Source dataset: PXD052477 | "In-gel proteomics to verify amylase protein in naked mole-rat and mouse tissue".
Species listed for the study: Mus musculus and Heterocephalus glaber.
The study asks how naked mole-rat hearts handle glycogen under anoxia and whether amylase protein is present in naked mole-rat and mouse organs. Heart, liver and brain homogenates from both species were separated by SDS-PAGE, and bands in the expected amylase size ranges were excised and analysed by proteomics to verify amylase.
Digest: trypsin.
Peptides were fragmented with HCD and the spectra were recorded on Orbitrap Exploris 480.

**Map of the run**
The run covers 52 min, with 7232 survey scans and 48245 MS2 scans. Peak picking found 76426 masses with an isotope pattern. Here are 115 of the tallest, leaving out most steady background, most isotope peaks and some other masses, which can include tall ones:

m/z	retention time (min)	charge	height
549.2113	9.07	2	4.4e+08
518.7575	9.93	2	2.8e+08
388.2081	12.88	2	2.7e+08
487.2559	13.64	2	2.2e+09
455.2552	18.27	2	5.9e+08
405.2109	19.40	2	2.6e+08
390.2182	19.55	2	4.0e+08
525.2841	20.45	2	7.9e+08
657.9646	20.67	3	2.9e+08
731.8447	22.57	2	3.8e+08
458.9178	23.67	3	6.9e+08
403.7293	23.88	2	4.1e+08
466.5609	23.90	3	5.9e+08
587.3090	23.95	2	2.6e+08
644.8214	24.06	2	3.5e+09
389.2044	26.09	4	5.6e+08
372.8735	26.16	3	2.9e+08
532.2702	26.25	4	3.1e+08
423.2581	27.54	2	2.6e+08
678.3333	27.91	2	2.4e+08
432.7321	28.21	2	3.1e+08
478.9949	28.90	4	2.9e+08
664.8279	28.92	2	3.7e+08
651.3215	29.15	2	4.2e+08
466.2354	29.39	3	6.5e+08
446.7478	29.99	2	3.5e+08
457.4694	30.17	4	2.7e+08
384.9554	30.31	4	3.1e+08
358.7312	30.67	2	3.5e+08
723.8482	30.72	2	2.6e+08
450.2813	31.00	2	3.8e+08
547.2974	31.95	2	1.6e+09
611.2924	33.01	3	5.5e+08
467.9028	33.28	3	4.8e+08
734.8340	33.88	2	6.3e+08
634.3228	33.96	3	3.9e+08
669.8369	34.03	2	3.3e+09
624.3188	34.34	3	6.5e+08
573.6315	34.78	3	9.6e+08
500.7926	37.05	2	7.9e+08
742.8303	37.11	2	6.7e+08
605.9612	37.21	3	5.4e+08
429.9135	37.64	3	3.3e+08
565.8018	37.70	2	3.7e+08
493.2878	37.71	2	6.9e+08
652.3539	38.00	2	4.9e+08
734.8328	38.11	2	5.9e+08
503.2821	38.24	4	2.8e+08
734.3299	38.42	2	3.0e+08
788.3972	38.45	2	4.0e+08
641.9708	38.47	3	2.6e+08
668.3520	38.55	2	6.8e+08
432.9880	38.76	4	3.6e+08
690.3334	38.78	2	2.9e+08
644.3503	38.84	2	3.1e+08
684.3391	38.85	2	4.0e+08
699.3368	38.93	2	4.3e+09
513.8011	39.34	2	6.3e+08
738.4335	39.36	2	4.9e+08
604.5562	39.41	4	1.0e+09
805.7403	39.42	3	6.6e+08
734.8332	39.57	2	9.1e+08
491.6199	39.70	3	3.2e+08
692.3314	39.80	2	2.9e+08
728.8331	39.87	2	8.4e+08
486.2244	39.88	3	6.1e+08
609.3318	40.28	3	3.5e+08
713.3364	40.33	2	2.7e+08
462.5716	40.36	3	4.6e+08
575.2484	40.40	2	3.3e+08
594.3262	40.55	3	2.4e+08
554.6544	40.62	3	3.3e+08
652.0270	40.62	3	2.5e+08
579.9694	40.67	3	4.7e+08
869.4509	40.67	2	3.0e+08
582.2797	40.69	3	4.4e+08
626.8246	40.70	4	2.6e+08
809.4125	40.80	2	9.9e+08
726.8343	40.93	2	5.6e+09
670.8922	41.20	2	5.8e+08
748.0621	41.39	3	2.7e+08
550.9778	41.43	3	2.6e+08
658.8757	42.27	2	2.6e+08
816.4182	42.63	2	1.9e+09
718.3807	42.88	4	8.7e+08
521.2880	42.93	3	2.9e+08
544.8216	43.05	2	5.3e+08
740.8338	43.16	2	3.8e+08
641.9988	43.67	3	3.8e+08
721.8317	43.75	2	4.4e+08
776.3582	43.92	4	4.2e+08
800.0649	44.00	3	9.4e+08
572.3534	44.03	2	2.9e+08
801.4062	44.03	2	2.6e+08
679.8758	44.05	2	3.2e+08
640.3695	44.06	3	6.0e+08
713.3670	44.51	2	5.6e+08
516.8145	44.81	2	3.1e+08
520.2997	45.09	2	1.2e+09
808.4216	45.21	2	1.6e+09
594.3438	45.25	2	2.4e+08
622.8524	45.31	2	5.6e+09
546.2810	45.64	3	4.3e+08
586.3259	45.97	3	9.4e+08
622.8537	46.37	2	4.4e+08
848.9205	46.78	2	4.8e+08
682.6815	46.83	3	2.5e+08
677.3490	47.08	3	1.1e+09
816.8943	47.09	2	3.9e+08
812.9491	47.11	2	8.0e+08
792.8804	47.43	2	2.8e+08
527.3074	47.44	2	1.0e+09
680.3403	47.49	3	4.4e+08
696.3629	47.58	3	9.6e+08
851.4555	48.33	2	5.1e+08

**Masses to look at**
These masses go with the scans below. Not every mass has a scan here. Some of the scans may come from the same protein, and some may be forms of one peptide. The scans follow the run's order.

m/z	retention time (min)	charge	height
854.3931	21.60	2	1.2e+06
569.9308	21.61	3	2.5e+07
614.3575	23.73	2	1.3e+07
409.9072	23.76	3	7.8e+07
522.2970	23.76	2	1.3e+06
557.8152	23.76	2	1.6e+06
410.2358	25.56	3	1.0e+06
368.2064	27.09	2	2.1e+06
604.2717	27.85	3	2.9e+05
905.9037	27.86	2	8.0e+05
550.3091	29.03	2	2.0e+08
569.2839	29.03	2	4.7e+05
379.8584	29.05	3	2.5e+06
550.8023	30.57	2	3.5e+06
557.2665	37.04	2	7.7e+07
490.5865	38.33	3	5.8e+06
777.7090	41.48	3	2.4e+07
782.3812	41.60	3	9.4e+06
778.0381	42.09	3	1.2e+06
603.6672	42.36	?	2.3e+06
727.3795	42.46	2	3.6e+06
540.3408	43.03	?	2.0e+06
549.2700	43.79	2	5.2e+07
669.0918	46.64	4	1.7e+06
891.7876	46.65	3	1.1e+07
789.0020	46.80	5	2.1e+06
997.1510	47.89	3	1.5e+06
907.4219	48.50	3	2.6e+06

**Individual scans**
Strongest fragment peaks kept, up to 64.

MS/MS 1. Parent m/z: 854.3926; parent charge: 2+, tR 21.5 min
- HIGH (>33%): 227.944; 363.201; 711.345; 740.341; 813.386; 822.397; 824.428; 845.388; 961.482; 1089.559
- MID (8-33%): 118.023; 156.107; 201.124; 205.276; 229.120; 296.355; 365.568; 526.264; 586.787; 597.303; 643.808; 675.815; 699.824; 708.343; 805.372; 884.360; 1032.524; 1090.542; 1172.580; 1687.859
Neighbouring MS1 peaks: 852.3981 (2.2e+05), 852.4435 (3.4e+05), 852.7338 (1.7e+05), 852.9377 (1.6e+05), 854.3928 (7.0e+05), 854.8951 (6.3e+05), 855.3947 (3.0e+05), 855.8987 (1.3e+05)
Top candidate: EVENM(+15.99)GAHLNAYSTR (99%)
Interpreted peaks:
363.201,y3 +STR
526.264,y4 +Y
597.303,y5 +A
711.345,y6 +N
824.428,y7 +L
961.482,y8 +H
1032.524,y9 +A
1089.559,y10 +G
675.815,y12^2 +NM(+15.99)
740.341,y13^2 +E
229.120,b2 +EV
884.360,b8
1172.580,y11-64
708.343,y13-64^2
201.124,a2
822.397,precursor-64^2
845.388,precursor-18^2

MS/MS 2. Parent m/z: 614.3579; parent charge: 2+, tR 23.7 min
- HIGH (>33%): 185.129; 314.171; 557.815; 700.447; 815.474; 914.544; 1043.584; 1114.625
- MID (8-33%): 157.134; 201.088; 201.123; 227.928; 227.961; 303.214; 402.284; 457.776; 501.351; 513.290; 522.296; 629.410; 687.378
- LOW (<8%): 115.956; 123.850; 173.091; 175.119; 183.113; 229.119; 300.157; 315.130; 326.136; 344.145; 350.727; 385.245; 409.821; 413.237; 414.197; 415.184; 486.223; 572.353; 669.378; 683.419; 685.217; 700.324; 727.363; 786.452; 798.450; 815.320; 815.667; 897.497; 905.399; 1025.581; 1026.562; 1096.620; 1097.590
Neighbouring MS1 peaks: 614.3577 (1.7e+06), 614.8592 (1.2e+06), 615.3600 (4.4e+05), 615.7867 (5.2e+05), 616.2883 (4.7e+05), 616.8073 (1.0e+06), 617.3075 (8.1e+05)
Top candidate: IAEVDAQVVRK (99%)
Interpreted peaks:
303.214,y2 +RK
402.284,y3 +V
501.351,y4 +V
629.410,y5 +Q
700.447,y6 +A
350.727,y6^2
815.474,y7 +D
914.544,y8 +V
457.776,y8^2
1043.584,y9 +E
522.296,y9^2
1114.625,y10 +A
557.815,y10^2
185.129,b2 +IA
314.171,b3 +E
413.237,b4 +V
727.363,b7 +DAQ
683.419,y6-17
798.450,y7-17
1025.581,y9-18
1026.562,y9-17
513.290,y9-18^2
1096.620,y10-18
1097.590,y10-17
157.134,a2
385.245,a4
173.091,int AE-28
201.088,int AE
201.123,int EV-28
229.119,int EV
300.157,int AEV
315.130,int DAQ
326.136,int EVD-18
344.145,int EVD
414.197,int VDAQ
415.184,int AEVD

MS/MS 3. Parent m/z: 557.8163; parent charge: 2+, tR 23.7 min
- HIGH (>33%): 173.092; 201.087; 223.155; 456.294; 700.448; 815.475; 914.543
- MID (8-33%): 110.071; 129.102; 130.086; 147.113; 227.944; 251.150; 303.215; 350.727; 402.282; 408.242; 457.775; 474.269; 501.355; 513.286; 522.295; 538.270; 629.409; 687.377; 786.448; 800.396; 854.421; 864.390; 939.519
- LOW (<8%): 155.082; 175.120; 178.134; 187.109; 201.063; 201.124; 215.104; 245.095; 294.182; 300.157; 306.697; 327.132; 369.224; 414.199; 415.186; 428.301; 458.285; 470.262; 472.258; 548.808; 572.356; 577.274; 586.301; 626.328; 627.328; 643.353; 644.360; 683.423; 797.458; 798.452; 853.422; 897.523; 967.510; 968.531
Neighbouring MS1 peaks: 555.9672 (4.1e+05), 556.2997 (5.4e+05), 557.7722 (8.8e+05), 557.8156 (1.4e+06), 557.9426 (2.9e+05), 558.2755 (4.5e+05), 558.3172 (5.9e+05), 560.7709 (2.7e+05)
Compared with scan 2, the neutral mass is about 113.08 Da lighter. The two peak together, so the shorter may have broken off the longer in the ion source. The peaks in common include that scan's y4, y5, y6, y6^2, y7, y8, y8^2 and y9^2. Moved by the same mass: that scan's b3 to 201.087 (b2 here), b4 to 300.157 (b3 here).
Top candidate: AEVDAQVVRK (99%)
Interpreted peaks:
147.113,y1 +K
303.215,y2 +R
402.282,y3 +V
501.355,y4 +V
629.409,y5 +Q
700.448,y6 +A
350.727,y6^2
815.475,y7 +D
408.242,y7^2
914.543,y8 +V
457.775,y8^2
522.295,y9^2 +E
201.087,b2 +AE
300.157,b3 +V
415.186,b4 +D
129.102,y1-18
130.086,y1-17
306.697,y5-17^2
683.423,y6-17
797.458,y7-18
798.452,y7-17
897.523,y8-17
513.286,y9-18^2
173.092,a2
548.808,precursor-18^2
187.109,int VD-28
215.104,int VD
414.199,int VDAQ

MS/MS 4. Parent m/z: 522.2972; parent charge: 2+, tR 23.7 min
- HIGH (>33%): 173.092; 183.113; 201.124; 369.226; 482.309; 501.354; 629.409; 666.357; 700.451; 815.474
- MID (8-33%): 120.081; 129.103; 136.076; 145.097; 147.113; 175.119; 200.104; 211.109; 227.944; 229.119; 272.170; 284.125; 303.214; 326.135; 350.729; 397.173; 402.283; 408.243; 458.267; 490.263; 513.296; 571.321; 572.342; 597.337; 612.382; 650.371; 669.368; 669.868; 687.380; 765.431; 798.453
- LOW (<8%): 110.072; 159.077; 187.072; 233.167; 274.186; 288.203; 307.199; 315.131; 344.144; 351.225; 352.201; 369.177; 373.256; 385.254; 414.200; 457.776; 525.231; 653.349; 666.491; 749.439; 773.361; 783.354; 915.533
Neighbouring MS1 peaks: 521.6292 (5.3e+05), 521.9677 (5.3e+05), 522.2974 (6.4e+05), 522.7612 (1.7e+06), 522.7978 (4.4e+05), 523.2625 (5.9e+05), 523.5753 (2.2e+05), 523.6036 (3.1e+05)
Against scan 3, this peptide measures about 71.04 Da lighter. The two peak together, so the shorter may have broken off the longer in the ion source. The peaks in common include scan 3's y3, y4, y5, y6, y6^2, y7, y7^2 and y8^2. Shifted by that mass: that scan's b3 to 229.119 (b2 here), b4 to 344.144 (b3 here).
Top candidate: EVDAQVVRK (99%)
Interpreted peaks:
147.113,y1 +K
303.214,y2 +R
402.283,y3 +V
501.354,y4 +V
629.409,y5 +Q
700.451,y6 +A
350.729,y6^2
815.474,y7 +D
408.243,y7^2
457.776,y8^2 +V
229.119,b2 +EV
344.144,b3 +D
129.103,y1-18
385.254,y3-17
612.382,y5-17
798.453,y7-17
211.109,b2-18
326.135,b3-18
397.173,b4-18
525.231,b5-18
201.124,a2
513.296,precursor-18^2
159.077,int DA-28
187.072,int DA
200.104,int AQ
315.131,int DAQ
414.200,int VDAQ

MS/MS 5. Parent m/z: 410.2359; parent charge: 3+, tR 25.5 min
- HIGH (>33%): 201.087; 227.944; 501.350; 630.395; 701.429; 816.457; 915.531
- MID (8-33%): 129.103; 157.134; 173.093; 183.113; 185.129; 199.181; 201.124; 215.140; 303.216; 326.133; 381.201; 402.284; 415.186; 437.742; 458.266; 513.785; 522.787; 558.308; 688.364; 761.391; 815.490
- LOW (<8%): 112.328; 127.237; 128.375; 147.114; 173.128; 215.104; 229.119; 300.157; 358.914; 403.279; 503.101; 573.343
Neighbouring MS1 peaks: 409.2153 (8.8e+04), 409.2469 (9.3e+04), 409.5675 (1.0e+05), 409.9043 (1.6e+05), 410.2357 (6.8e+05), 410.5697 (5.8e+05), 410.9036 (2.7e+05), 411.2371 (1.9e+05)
Relative to scan 2, the neutral mass is about 0.98 Da heavier. The peaks in common include that scan's b2, y2, y3 and y4. Moved by the same mass, divided by the ion's charge: that scan's y5 to 630.395, y6 to 701.429, y7 to 816.457, y8 to 915.531, y8^2 to 458.266.
Top candidate: IAEVDAQ(+0.98)VVRK (99%)
Interpreted peaks:
147.114,y1 +K
303.216,y2 +R
402.284,y3 +V
501.350,y4 +V
630.395,y5 +Q(+0.98)
701.429,y6 +A
816.457,y7 +D
915.531,y8 +V
458.266,y8^2
522.787,y9^2 +E
558.308,y10^2 +A
185.129,b2 +IA
129.103,y1-18
513.785,y9-18^2
157.134,a2
173.093,int AE-28
201.087,int AE
201.124,int EV-28
215.104,int VD
229.119,int EV
300.157,int AEV
415.186,int AEVD

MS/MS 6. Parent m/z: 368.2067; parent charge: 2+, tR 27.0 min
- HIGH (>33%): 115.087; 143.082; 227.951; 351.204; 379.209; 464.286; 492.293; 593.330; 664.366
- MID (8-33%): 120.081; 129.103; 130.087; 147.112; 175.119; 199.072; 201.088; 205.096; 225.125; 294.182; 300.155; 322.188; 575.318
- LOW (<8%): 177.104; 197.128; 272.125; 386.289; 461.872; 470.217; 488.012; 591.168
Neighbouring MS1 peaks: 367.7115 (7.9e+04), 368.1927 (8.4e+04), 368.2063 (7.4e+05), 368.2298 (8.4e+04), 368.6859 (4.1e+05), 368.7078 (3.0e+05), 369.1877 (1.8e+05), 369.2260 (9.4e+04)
Top candidate: AAEIFGK (98%)
Interpreted peaks:
147.112,y1 +K
351.204,y3 +FG
464.286,y4 +I
593.330,y5 +E
664.366,y6 +A
143.082,b2 +AA
272.125,b3 +E
129.103,y1-18
130.087,y1-17
575.318,y5-18
115.087,a2
177.104,int FG-28
201.088,int AE
205.096,int FG
120.081,Imm-F

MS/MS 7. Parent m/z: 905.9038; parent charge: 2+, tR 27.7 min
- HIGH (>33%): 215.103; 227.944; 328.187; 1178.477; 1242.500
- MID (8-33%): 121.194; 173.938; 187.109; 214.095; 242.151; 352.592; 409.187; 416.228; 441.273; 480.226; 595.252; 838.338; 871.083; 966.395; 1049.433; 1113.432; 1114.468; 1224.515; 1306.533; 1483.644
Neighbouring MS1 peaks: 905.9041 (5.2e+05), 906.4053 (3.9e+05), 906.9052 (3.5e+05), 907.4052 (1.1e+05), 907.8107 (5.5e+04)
Top candidate: DVILQEM(+15.99)QENDASM(+15.99)R (99%)
Interpreted peaks:
409.187,y3 +SM(+15.99)R
480.226,y4 +A
595.252,y5 +D
838.338,y7 +EN
966.395,y8 +Q
1113.432,y9 +M(+15.99)
215.103,b2 +DV
328.187,b3 +I
441.273,b4 +L
416.228,y4-64
1049.433,y9-64
1178.477,y10-64
1306.533,y11-64
187.109,a2
242.151,int LQ

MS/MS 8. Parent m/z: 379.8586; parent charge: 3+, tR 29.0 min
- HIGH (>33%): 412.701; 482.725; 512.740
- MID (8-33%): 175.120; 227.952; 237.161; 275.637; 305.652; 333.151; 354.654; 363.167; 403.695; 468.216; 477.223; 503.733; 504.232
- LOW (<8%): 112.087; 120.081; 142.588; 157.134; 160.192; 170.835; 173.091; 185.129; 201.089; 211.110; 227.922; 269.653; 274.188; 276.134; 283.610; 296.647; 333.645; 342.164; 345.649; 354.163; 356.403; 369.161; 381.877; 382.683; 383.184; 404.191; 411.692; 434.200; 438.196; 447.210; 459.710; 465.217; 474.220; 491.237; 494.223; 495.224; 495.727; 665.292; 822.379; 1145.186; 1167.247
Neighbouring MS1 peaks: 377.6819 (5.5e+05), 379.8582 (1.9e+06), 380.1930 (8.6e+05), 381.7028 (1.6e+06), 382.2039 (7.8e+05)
Against scan 2, this peptide measures about 90.15 Da lighter. The peaks in common include scan 2's b2. Shifted by that mass, divided by the ion's charge: that scan's y8^2 to 412.701 (y7^2 here), y9^2 to 477.223 (y8^2 here), y10^2 to 512.740 (y9^2 here).
Top candidate: IAEVDAQVVR, carrying a calcium ion in place of two protons (+37.947 Da) at an undetermined site (90%)
Interpreted peaks:
175.120,y1 +R
274.188,y2 +V
363.167,y6^2
412.701,y7^2 +V
477.223,y8^2 +E
512.740,y9^2 +A
342.164,y9^3
185.129,b2 +IA
354.163,y6-18^2
354.654,y6-17^2
403.695,y7-18^2
404.191,y7-17^2
468.216,y8-18^2
503.733,y9-18^2
504.232,y9-17^2
157.134,a2
173.091,int AE-28
201.089,int AE
112.087,Imm-R-17

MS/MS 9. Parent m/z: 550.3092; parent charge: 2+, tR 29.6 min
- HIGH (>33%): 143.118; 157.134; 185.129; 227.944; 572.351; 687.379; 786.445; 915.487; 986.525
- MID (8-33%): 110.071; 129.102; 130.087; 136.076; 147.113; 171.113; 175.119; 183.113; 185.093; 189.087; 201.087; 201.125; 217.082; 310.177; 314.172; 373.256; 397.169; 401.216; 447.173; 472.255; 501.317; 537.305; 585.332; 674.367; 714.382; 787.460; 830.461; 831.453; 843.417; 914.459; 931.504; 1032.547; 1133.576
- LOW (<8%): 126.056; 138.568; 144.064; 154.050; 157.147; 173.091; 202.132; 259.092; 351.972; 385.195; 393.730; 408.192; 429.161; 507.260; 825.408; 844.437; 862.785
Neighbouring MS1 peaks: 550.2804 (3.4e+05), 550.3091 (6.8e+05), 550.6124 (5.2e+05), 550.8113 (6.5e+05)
Compared with scan 8, this peptide measures about 37.95 Da lighter. The peaks in common include that scan's b2 and y1. Shifted by that mass, divided by the ion's charge: that scan's y7^2 to 393.730.
Top candidate: IAEVDAQVVR (99%)
Interpreted peaks:
175.119,y1 +R
373.256,y3 +VV
501.317,y4 +Q
572.351,y5 +A
687.379,y6 +D
786.445,y7 +V
393.730,y7^2
915.487,y8 +E
986.525,y9 +A
185.129,b2 +IA
314.172,b3 +E
157.134,a2
173.091,int AE-28
201.087,int AE
Likely also present: AIAEELAPER (2+, m/z 549.79): y3 401.216, y4 472.255, y5 585.332, y6 714.382, y7 843.417, y8 914.459

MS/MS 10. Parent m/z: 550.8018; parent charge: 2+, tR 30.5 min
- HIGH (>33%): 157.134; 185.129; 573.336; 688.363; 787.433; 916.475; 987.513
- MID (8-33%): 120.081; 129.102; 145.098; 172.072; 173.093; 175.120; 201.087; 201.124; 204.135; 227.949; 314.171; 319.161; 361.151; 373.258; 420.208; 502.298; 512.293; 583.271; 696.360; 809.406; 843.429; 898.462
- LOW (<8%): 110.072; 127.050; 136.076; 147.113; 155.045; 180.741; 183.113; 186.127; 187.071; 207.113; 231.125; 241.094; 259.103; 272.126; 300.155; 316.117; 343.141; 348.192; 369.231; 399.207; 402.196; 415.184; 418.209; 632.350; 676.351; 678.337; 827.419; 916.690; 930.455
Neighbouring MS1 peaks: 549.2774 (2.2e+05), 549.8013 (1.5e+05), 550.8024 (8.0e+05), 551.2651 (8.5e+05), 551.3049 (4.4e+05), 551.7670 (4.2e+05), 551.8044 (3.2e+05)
Compared with scan 9, the neutral mass is about 0.99 Da heavier. Recurring here: scan 9's b2, b3, y1 and y3. Shifted by that mass: that scan's y4 to 502.298, y5 to 573.336, y6 to 688.363, y7 to 787.433, y8 to 916.475.
Top candidate: IAEVDAQ(+0.98)VVR (99%)
Interpreted peaks:
175.120,y1 +R
373.258,y3 +VV
502.298,y4 +Q(+0.98)
573.336,y5 +A
688.363,y6 +D
787.433,y7 +V
916.475,y8 +E
987.513,y9 +A
185.129,b2 +IA
314.171,b3 +E
827.419,b8
898.462,y8-18
809.406,b8-18
157.134,a2
173.093,int AE-28
187.071,int DA
201.087,int AE
300.155,int AEV
316.117,int DAQ(+0.98)
415.184,int AEVD

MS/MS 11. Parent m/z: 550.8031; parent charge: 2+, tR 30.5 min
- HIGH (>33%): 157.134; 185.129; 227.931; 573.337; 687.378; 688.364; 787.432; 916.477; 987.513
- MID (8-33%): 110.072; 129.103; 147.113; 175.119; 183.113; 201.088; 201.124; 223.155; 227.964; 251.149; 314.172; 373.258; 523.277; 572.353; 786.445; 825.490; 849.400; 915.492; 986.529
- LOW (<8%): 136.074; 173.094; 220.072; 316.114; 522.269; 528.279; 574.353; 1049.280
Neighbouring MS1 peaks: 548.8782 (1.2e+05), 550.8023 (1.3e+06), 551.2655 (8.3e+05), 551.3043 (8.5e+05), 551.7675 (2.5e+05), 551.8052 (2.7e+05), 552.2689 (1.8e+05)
Same precursor as scan 10 and at about the same time. Shared peaks include that scan's b3, y1, y3, y5, y6, y7, y8 and y9.
Top candidate: IAEVDAQ(+0.98)VVR (98%)
Interpreted peaks:
175.119,y1 +R
373.258,y3 +VV
573.337,y5 +AQ(+0.98)
688.364,y6 +D
787.432,y7 +V
916.477,y8 +E
987.513,y9 +A
185.129,b2 +IA
314.172,b3 +E
157.134,a2
173.094,int AE-28
201.088,int AE
316.114,int DAQ(+0.98)

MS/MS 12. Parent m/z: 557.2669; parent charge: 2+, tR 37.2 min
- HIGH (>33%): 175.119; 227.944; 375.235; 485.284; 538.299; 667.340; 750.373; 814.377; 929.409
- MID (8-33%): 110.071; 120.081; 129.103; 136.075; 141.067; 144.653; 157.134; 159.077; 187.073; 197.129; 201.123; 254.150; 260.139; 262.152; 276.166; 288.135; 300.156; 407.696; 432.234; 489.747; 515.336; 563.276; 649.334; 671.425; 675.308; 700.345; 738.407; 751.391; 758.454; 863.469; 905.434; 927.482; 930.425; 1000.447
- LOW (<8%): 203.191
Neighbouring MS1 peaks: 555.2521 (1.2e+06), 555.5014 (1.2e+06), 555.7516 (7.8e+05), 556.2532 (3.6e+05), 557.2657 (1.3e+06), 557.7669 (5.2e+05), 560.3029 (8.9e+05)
Top candidate: ADLM(+15.99)EYLSR (99%)
Interpreted peaks:
175.119,y1 +R
262.152,y2 +S
375.235,y3 +L
538.299,y4 +Y
667.340,y5 +E
814.377,y6 +M(+15.99)
407.696,y6^2
187.073,b2 +AD
300.156,b3 +L
649.334,y5-18
863.469,y7-64
159.077,a2
136.075,Imm-Y

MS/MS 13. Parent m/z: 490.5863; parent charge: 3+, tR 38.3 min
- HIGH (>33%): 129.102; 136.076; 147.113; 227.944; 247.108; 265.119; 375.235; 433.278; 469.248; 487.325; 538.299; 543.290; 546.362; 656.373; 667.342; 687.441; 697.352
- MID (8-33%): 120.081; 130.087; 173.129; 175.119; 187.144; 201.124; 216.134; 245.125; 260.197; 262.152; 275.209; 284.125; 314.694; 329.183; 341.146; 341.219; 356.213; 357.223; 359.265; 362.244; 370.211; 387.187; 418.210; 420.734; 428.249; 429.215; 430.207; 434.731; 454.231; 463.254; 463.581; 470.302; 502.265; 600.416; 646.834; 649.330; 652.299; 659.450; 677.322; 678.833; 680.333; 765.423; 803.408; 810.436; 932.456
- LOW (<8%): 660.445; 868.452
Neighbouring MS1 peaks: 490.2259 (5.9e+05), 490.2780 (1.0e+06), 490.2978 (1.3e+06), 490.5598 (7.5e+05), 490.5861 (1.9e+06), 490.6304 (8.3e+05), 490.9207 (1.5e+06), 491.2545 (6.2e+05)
Relative to scan 12, the neutral mass is about 356.22 Da heavier. The peaks in common include that scan's y1, y2, y3, y4 and y5. Moved by the same mass: scan 12's b2 to 543.290 (b5 here), b3 to 656.373 (b6 here).
Top candidate: LSRADLM(+15.99)EYLSR (99%)
Interpreted peaks:
175.119,y1 +R
262.152,y2 +S
375.235,y3 +L
538.299,y4 +Y
667.342,y5 +E
678.833,y11^2
201.124,b2 +LS
357.223,b3 +R
543.290,b5 +AD
656.373,b6 +L
803.408,b7 +M(+15.99)
932.456,b8 +E
245.125,y2-17
649.330,y5-18
646.834,y11-64^2
868.452,b8-64
173.129,a2
430.207,int SRAD
136.076,Imm-Y

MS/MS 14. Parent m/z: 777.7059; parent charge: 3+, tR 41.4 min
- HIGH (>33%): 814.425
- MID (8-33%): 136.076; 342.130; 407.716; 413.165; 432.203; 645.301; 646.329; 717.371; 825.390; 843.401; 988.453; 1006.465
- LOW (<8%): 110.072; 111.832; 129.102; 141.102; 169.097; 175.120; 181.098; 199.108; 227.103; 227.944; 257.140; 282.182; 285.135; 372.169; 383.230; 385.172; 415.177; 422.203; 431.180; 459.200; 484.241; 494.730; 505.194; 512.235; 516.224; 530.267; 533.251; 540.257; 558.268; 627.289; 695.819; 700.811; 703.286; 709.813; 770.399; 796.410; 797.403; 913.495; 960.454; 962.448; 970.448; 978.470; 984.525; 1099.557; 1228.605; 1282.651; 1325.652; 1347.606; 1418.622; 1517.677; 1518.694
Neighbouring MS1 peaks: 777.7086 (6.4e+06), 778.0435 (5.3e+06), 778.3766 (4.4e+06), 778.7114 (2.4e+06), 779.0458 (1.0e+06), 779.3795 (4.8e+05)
Top candidate: HFSSVSPTYPEDAVPALTPC(+57.02)R (99%)
Interpreted peaks:
175.120,y1 +R
432.203,y3 +PC(+57.02)
533.251,y4 +T
646.329,y5 +L
717.371,y6 +A
814.425,y7 +P
407.716,y7^2
913.495,y8 +V
984.525,y9 +A
1099.557,y10 +D
1228.605,y11 +E
1325.652,y12 +P
285.135,b2 +HF
372.169,b3 +S
459.200,b4 +S
558.268,b5 +V
645.301,b6 +S
843.401,b8 +PT
422.203,b8^2
1006.465,b9 +Y
1418.622,b13
709.813,b13^2
1517.677,b14 +V
415.177,y3-17
516.224,y4-17
796.410,y7-18
797.403,y7-17
540.257,b5-18
627.289,b6-18
825.390,b8-18
988.453,b9-18
494.730,b9-18^2
700.811,b13-18^2
257.140,a2
978.470,a9
141.102,int PA-28
169.097,int PA
181.098,int PT-18
199.108,int PT
227.103,int PE
282.182,int PAL
342.130,int PED
383.230,int PALT
413.165,int PEDA
505.194,int YPED
512.235,int PEDAV
110.072,Imm-H
136.076,Imm-Y

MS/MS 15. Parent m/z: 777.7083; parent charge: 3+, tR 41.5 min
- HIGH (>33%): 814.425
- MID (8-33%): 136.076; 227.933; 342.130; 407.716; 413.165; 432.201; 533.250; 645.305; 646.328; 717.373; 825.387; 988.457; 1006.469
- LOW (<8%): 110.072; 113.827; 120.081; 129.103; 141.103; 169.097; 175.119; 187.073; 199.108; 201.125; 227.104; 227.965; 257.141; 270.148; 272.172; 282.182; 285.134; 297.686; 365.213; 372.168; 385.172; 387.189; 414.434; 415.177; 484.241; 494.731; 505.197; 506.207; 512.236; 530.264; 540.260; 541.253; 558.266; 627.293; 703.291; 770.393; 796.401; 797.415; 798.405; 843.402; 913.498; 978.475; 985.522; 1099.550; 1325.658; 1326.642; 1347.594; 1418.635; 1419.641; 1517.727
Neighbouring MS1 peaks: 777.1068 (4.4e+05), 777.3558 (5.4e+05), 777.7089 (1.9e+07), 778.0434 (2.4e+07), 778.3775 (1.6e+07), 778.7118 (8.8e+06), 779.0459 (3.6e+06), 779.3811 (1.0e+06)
The same precursor as scan 14 and at about the same time. The peaks in common include that scan's y4, y5, y6, y7, y7^2, y8, y10 and y12.
Top candidate: HFSSVSPTYPEDAVPALTPC(+57.02)R (99%)
Interpreted peaks:
175.119,y1 +R
432.201,y3 +PC(+57.02)
533.250,y4 +T
646.328,y5 +L
717.373,y6 +A
814.425,y7 +P
407.716,y7^2
913.498,y8 +V
1099.550,y10 +DA
1325.658,y12 +PE
285.134,b2 +HF
372.168,b3 +S
558.266,b5 +SV
645.305,b6 +S
843.402,b8 +PT
1006.469,b9 +Y
1347.594,b12 +PED
1418.635,b13 +A
415.177,y3-17
796.401,y7-18
540.260,b5-18
627.293,b6-18
825.387,b8-18
988.457,b9-18
494.731,b9-18^2
257.141,a2
978.475,a9
141.103,int PA-28
169.097,int PA
187.073,int DA
199.108,int PT
227.104,int PE
282.182,int PAL
342.130,int PED
413.165,int PEDA
505.197,int YPED
512.236,int PEDAV
703.291,int PTYPED
110.072,Imm-H
120.081,Imm-F
136.076,Imm-Y
1419.641,b13 iso1

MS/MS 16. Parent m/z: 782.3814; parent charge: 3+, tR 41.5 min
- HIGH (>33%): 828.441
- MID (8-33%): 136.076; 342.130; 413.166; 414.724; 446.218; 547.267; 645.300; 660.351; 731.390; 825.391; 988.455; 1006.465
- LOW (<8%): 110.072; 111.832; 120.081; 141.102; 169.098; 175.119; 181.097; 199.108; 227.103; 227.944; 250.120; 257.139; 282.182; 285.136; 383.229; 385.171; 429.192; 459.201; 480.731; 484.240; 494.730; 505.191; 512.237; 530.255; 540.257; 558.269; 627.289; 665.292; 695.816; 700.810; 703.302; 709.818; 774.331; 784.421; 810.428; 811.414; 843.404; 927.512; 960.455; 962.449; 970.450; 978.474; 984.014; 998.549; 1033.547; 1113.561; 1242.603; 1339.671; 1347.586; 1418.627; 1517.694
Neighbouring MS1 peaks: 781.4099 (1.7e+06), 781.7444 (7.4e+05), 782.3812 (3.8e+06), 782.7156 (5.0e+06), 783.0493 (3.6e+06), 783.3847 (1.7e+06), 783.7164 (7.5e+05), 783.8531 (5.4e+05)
Relative to scan 15, the neutral mass is about 14.02 Da heavier. Recurring here: that scan's b2, b5, b6, b8, b9, b12, b13 and y1. Moved by the same mass: scan 15's y3 to 446.218, y4 to 547.267, y5 to 660.351, y6 to 731.390, y7 to 828.441.
Top candidate: HFSSVSPTYPEDAVPALTPC(+71.04)R (75%)
Interpreted peaks:
175.119,y1 +R
446.218,y3 +PC(+71.04)
547.267,y4 +T
660.351,y5 +L
731.390,y6 +A
828.441,y7 +P
414.724,y7^2
927.512,y8 +V
998.549,y9 +A
1339.671,y12 +PED
285.136,b2 +HF
459.201,b4 +SS
558.269,b5 +V
645.300,b6 +S
843.404,b8 +PT
1006.465,b9 +Y
1347.586,b12 +PED
1418.627,b13 +A
709.818,b13^2
1517.694,b14 +V
429.192,y3-17
810.428,y7-18
811.414,y7-17
978.474,y18-18^2
540.257,b5-18
627.289,b6-18
825.391,b8-18
988.455,b9-18
494.730,b9-18^2
665.292,b12-18^2
700.810,b13-18^2
257.139,a2
141.102,int PA-28
169.098,int PA
181.097,int PT-18
199.108,int PT
227.103,int PE
282.182,int PAL
342.130,int PED
383.229,int PALT
413.166,int PEDA
505.191,int YPED
512.237,int PEDAV
110.072,Imm-H
120.081,Imm-F
136.076,Imm-Y

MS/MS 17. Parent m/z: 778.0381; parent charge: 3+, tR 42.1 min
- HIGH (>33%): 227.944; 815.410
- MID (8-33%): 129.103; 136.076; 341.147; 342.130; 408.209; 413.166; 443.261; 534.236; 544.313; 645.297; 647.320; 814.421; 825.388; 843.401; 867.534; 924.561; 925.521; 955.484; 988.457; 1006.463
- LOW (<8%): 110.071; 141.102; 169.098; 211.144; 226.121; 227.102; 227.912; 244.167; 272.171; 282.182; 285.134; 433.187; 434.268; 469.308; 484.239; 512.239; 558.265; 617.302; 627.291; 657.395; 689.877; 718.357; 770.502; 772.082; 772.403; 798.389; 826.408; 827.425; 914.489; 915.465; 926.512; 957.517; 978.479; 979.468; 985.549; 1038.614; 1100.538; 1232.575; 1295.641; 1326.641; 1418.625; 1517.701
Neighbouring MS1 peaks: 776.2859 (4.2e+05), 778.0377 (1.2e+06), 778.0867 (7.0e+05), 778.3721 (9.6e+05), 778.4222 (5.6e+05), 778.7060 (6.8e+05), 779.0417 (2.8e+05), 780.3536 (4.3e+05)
Top candidate: unknown

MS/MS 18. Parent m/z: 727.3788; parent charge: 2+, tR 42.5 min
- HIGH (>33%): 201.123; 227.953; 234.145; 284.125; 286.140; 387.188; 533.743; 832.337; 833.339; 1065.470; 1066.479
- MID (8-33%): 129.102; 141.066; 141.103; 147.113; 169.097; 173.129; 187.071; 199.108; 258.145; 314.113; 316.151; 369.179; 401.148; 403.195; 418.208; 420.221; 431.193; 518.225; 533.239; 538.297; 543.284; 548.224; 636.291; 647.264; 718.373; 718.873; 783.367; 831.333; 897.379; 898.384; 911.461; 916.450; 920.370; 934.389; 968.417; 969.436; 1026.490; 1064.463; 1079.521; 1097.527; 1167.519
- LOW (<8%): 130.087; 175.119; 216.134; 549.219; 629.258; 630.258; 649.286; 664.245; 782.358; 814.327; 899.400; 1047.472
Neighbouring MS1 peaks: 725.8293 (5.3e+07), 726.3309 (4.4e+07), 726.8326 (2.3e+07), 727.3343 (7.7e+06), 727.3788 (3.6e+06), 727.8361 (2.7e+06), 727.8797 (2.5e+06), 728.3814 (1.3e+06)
Against scan 13, this peptide measures about 15.99 Da lighter. Shared peaks include that scan's b2, b5, y1 and y4. Shifted by that mass: scan 13's b8 to 916.450.
Top candidate: LSRADLMEYLSR (90%)
Interpreted peaks:
175.119,y1 +R
538.297,y4 +YLS
911.461,y7 +LME
1026.490,y8 +D
1097.527,y9 +A
201.123,b2 +LS
543.284,b5 +RAD
916.450,b8 +LME
1079.521,b9 +Y
173.129,a2
718.373,precursor-18^2
718.873,precursor-17^2

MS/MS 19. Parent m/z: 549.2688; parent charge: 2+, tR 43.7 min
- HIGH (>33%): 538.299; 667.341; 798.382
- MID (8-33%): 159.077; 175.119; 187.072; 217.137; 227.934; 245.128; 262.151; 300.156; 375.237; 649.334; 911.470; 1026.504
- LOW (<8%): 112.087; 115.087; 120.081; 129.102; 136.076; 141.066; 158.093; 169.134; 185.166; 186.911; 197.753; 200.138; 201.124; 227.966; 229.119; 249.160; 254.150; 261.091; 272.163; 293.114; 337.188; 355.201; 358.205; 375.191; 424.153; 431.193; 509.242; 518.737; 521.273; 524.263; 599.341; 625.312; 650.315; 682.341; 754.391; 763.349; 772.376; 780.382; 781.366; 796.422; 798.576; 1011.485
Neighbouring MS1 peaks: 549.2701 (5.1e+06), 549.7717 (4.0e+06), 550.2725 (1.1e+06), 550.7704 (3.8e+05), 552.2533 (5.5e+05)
Relative to scan 12, this peptide measures about 16.00 Da lighter. Recurring here: scan 12's b2, b3, y1, y2, y3, y4 and y5. Moved by the same mass: that scan's y6 to 798.382.
Top candidate: ADLMEYLSR (99%)
Interpreted peaks:
175.119,y1 +R
262.151,y2 +S
375.237,y3 +L
538.299,y4 +Y
667.341,y5 +E
798.382,y6 +M
911.470,y7 +L
187.072,b2 +AD
300.156,b3 +L
431.193,b4 +M
158.093,y1-17
245.128,y2-17
358.205,y3-17
521.273,y4-17
649.334,y5-18
650.315,y5-17
159.077,a2
272.163,a3
201.124,int LS
229.119,int DL
261.091,int ME
293.114,int EY
424.153,int MEY
112.087,Imm-R-17
136.076,Imm-Y

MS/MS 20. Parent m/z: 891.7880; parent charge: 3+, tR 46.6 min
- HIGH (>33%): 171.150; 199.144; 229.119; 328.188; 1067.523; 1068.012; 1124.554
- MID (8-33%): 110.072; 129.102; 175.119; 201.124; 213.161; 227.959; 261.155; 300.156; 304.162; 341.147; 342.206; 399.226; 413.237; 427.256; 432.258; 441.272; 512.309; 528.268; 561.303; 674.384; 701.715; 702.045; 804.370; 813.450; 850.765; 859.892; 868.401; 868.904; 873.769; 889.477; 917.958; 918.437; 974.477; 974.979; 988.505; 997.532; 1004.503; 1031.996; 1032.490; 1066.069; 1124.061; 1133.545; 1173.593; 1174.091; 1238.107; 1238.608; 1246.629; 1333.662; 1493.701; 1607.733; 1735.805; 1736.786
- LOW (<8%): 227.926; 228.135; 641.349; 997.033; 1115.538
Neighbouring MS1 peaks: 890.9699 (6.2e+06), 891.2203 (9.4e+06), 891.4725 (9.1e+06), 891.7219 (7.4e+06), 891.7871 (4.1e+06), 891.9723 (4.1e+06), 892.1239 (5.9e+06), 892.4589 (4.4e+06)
Top candidate: VVEVLADIVQNC(+57.02)SLEDSQIEKER (99%)
Interpreted peaks:
175.119,y1 +R
304.162,y2 +E
432.258,y3 +K
561.303,y4 +E
674.384,y5 +I
889.477,y7 +SQ
1004.503,y8 +D
1133.545,y9 +E
1246.629,y10 +L
1333.662,y11 +S
1493.701,y12 +C(+57.02)
1607.733,y13 +N
804.370,y13^2
1735.805,y14 +Q
868.401,y14^2
974.477,y16^2 +IV
1031.996,y17^2 +D
1124.061,y19^2 +LA
1173.593,y20^2 +V
1238.107,y21^2 +E
199.144,b2 +VV
328.188,b3 +E
427.256,b4 +V
1115.538,y9-18
859.892,y14-17^2
171.150,a2
201.124,int SL
213.161,int VL
228.135,int VQ
229.119,int VE
300.156,int LAD
342.206,int EVL
399.226,int VLAD
441.272,int VEVL
868.904,y14^2 iso1
974.979,y16^2 iso1
1032.490,y17^2 iso1
1124.554,y19^2 iso1
1174.091,y20^2 iso1
1238.608,y21^2 iso1

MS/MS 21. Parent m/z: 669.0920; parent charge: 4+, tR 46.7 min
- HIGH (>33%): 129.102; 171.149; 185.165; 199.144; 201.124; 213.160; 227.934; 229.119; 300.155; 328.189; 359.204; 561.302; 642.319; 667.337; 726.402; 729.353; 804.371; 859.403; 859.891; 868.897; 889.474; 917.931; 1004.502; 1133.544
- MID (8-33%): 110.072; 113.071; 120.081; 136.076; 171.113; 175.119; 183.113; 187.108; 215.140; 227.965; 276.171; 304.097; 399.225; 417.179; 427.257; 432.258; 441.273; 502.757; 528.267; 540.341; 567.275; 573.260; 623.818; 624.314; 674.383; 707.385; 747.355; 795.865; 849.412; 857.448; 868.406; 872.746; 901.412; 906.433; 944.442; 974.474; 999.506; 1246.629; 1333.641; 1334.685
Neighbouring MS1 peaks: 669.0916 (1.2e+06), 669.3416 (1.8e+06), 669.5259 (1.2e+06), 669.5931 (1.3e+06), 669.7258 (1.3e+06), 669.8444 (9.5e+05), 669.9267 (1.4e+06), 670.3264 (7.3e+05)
The same neutral mass as scan 20, in a different charge state and at about the same time. The peaks in common include scan 20's y7, y8, y9, y10, y11, y13^2, y14^2 and y16^2.
Top candidate: VVEVLADIVQNC(+57.02)SLEDSQIEKER (99%)
Interpreted peaks:
175.119,y1 +R
432.258,y3 +KE
561.302,y4 +E
674.383,y5 +I
889.474,y7 +SQ
1004.502,y8 +D
502.757,y8^2
1133.544,y9 +E
567.275,y9^2
1246.629,y10 +L
623.818,y10^2
1333.641,y11 +S
667.337,y11^2
747.355,y12^2 +C(+57.02)
804.371,y13^2 +N
868.406,y14^2 +Q
917.931,y15^2 +V
974.474,y16^2 +I
199.144,b2 +VV
328.189,b3 +E
427.257,b4 +V
540.341,b5 +L
726.402,b7 +AD
795.865,y13-17^2
859.403,y14-18^2
859.891,y14-17^2
171.149,a2
183.113,int SL-18
201.124,int SL
229.119,int VE
300.155,int LAD
399.225,int VLAD
441.273,int VEVL
624.314,y10^2 iso1
Likely also present: IVIGMDVAASEFYHDGKYDLDFKSPADPSR (5+, m/z 669.53): b2 213.160, y3 359.204, y6 642.319, y7 729.353, y8 857.448

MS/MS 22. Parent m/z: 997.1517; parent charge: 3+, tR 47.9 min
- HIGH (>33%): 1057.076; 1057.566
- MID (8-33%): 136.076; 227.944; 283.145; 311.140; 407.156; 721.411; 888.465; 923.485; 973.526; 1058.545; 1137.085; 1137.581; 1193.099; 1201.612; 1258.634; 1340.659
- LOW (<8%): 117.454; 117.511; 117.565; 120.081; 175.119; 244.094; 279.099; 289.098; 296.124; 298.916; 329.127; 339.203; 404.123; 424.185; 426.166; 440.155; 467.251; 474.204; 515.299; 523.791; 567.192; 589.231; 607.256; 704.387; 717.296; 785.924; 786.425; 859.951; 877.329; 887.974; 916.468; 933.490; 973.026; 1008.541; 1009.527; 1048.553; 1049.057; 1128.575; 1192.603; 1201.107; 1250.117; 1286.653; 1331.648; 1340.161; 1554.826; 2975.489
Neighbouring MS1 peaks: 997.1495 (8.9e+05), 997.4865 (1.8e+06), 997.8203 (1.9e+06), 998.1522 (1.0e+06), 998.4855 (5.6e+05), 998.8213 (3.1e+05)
Top candidate: YFYDQC(+57.02)PAVAGFGPIEQLPDYNRIR (99%)
Interpreted peaks:
175.119,y1 +R
721.411,y5
933.490,y7 +PD
467.251,y7^2
523.791,y8^2 +L
785.924,y13^2
887.974,y15^2 +GF
923.485,y16^2 +A
973.026,y17^2 +V
1008.541,y18^2 +A
1057.076,y19^2 +P
1137.085,y20^2 +C(+57.02)
1201.107,y21^2 +Q
1258.634,y22^2 +D
1340.161,y23^2 +Y
311.140,b2 +YF
474.204,b3 +Y
589.231,b4 +D
717.296,b5 +Q
877.329,b6 +C(+57.02)
704.387,y5-17
916.468,y7-17
1286.653,y10-17
1048.553,y19-17^2
1128.575,y20-17^2
1192.603,y21-17^2
1250.117,y22-17^2
1331.648,y23-17^2
283.145,a2
244.094,int DQ
279.099,int YD
289.098,int QC(+57.02)
329.127,int C(+57.02)PA
339.203,int QLP
404.123,int DQC(+57.02)
407.156,int YDQ
426.166,int FYD
567.192,int YDQC(+57.02)
120.081,Imm-F
136.076,Imm-Y
786.425,y13^2 iso1
973.526,y17^2 iso1
1049.057,y19-17^2 iso1
1137.581,y20^2 iso1
1193.099,y21-17^2 iso1
1201.612,y21^2 iso1
1340.659,y23^2 iso1

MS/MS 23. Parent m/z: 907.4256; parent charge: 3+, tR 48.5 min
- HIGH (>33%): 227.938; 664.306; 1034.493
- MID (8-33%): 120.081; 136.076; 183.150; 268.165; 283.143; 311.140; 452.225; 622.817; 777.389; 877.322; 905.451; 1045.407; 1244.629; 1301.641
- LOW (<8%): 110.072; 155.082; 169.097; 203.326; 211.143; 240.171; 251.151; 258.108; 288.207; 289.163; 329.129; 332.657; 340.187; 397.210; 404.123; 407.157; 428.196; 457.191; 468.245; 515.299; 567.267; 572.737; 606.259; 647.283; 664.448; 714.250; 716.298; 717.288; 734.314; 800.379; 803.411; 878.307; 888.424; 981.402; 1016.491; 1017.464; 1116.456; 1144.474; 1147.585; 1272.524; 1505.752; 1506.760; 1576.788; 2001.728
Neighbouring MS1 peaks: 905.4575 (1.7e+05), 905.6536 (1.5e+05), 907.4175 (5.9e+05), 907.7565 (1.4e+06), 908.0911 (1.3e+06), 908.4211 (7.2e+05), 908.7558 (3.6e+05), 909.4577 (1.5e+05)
Compared with scan 22, this peptide measures about 269.18 Da lighter. Shared peaks include scan 22's b2, b5 and b6. Shifted by that mass, divided by the ion's charge: scan 22's y5 to 452.225 (y3 here), y7 to 664.306 (y5 here), y7^2 to 332.657 (y5^2 here).
Top candidate: YFYDQC(+57.02)PAVAGFGPIEQLPDYNR (99%)
Interpreted peaks:
289.163,y2 +NR
452.225,y3 +Y
664.306,y5 +PD
332.657,y5^2
777.389,y6 +L
905.451,y7 +Q
1034.493,y8 +E
1147.585,y9 +I
1244.629,y10 +P
622.817,y10^2
1301.641,y11 +G
1505.752,y13 +GF
1576.788,y14 +A
311.140,b2 +YF
717.288,b5 +YDQ
877.322,b6 +C(+57.02)
1045.407,b8 +PA
1144.474,b9 +V
1272.524,b11 +AG
647.283,y5-17
888.424,y7-17
1016.491,y8-18
1017.464,y8-17
283.143,a2
155.082,int GP
169.097,int PA
183.150,int PI-28
211.143,int PI
258.108,int EQ
268.165,int PAV
329.129,int C(+57.02)PA
340.187,int PIE
397.210,int GPIE
404.123,int DQC(+57.02)
407.157,int YDQ
428.196,int C(+57.02)PAV
468.245,int PIEQ
120.081,Imm-F
136.076,Imm-Y
1506.760,y13 iso1

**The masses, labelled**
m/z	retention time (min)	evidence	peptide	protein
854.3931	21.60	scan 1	EVENM(+15.99)GAHLNAYSTR	Cytochrome b-c1 complex subunit 1, mitochondrial (G5AVL7)
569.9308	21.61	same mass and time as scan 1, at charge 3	EVENM(+15.99)GAHLNAYSTR	Cytochrome b-c1 complex subunit 1, mitochondrial (G5AVL7)
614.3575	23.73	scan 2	IAEVDAQVVRK	Cytochrome b-c1 complex subunit 1, mitochondrial (G5AVL7)
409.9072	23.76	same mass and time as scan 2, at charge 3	IAEVDAQVVRK	Cytochrome b-c1 complex subunit 1, mitochondrial (G5AVL7)
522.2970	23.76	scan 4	EVDAQVVRK	Cytochrome b-c1 complex subunit 1, mitochondrial (G5AVL7)
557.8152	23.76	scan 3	AEVDAQVVRK	Cytochrome b-c1 complex subunit 1, mitochondrial (G5AVL7)
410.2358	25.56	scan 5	IAEVDAQ(+0.98)VVRK	Cytochrome b-c1 complex subunit 1, mitochondrial (G5AVL7)
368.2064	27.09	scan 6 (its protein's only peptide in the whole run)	AAEIFGK	Pdilt (rests on one peptide)
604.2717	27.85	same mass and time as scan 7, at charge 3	DVILQEM(+15.99)QENDASM(+15.99)R	Cytochrome b-c1 complex subunit 1, mitochondrial (G5AVL7)
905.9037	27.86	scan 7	DVILQEM(+15.99)QENDASM(+15.99)R	Cytochrome b-c1 complex subunit 1, mitochondrial (G5AVL7)
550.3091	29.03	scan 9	IAEVDAQVVR	Cytochrome b-c1 complex subunit 1, mitochondrial (G5AVL7)
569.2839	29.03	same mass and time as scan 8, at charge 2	IAEVDAQVVR and a calcium ion in place of two protons (+37.947 Da), position not fixed by the fragments	Cytochrome b-c1 complex subunit 1, mitochondrial (G5AVL7)
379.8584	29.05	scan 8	IAEVDAQVVR, carrying a calcium ion in place of two protons (+37.947 Da) at an undetermined site	Cytochrome b-c1 complex subunit 1, mitochondrial (G5AVL7)
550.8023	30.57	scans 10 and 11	IAEVDAQ(+0.98)VVR	Cytochrome b-c1 complex subunit 1, mitochondrial (G5AVL7)
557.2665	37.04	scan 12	ADLM(+15.99)EYLSR	Cytochrome b-c1 complex subunit 1, mitochondrial (G5AVL7)
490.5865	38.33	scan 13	LSRADLM(+15.99)EYLSR	Cytochrome b-c1 complex subunit 1, mitochondrial (G5AVL7)
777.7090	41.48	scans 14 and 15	HFSSVSPTYPEDAVPALTPC(+57.02)R	Cytochrome b-c1 complex subunit 1, mitochondrial (G5AVL7)
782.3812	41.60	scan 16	HFSSVSPTYPEDAVPALTPC(+71.04)R (uncertain)	Cytochrome b-c1 complex subunit 1, mitochondrial (G5AVL7), if the peptide is right
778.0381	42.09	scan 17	unknown	-
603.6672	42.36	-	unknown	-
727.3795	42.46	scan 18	LSRADLMEYLSR	Cytochrome b-c1 complex subunit 1, mitochondrial (G5AVL7)
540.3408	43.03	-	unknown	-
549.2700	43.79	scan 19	ADLMEYLSR	Cytochrome b-c1 complex subunit 1, mitochondrial (G5AVL7)
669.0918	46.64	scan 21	VVEVLADIVQNC(+57.02)SLEDSQIEKER	Cytochrome b-c1 complex subunit 1, mitochondrial (G5AVL7)
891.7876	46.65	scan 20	VVEVLADIVQNC(+57.02)SLEDSQIEKER	Cytochrome b-c1 complex subunit 1, mitochondrial (G5AVL7)
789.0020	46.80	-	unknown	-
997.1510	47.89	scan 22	YFYDQC(+57.02)PAVAGFGPIEQLPDYNRIR	Cytochrome b-c1 complex subunit 1, mitochondrial (G5AVL7)
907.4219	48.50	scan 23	YFYDQC(+57.02)PAVAGFGPIEQLPDYNR	Cytochrome b-c1 complex subunit 1, mitochondrial (G5AVL7)

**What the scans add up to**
- Scans 1, 2, 3, 4, 5, 7, 8, 9, 10, 11, 12, 13, 14, 15, 18, 19, 20, 21, 22 and 23: 12 peptides of Cytochrome b-c1 complex subunit 1, mitochondrial (LOC101719627, G5AVL7, Heterocephalus glaber). These scans cover residues 112-126, 143-180, 211-222, 249-269, 433-443 and 448-472 of its 480 residues. Scan 16 may belong here too.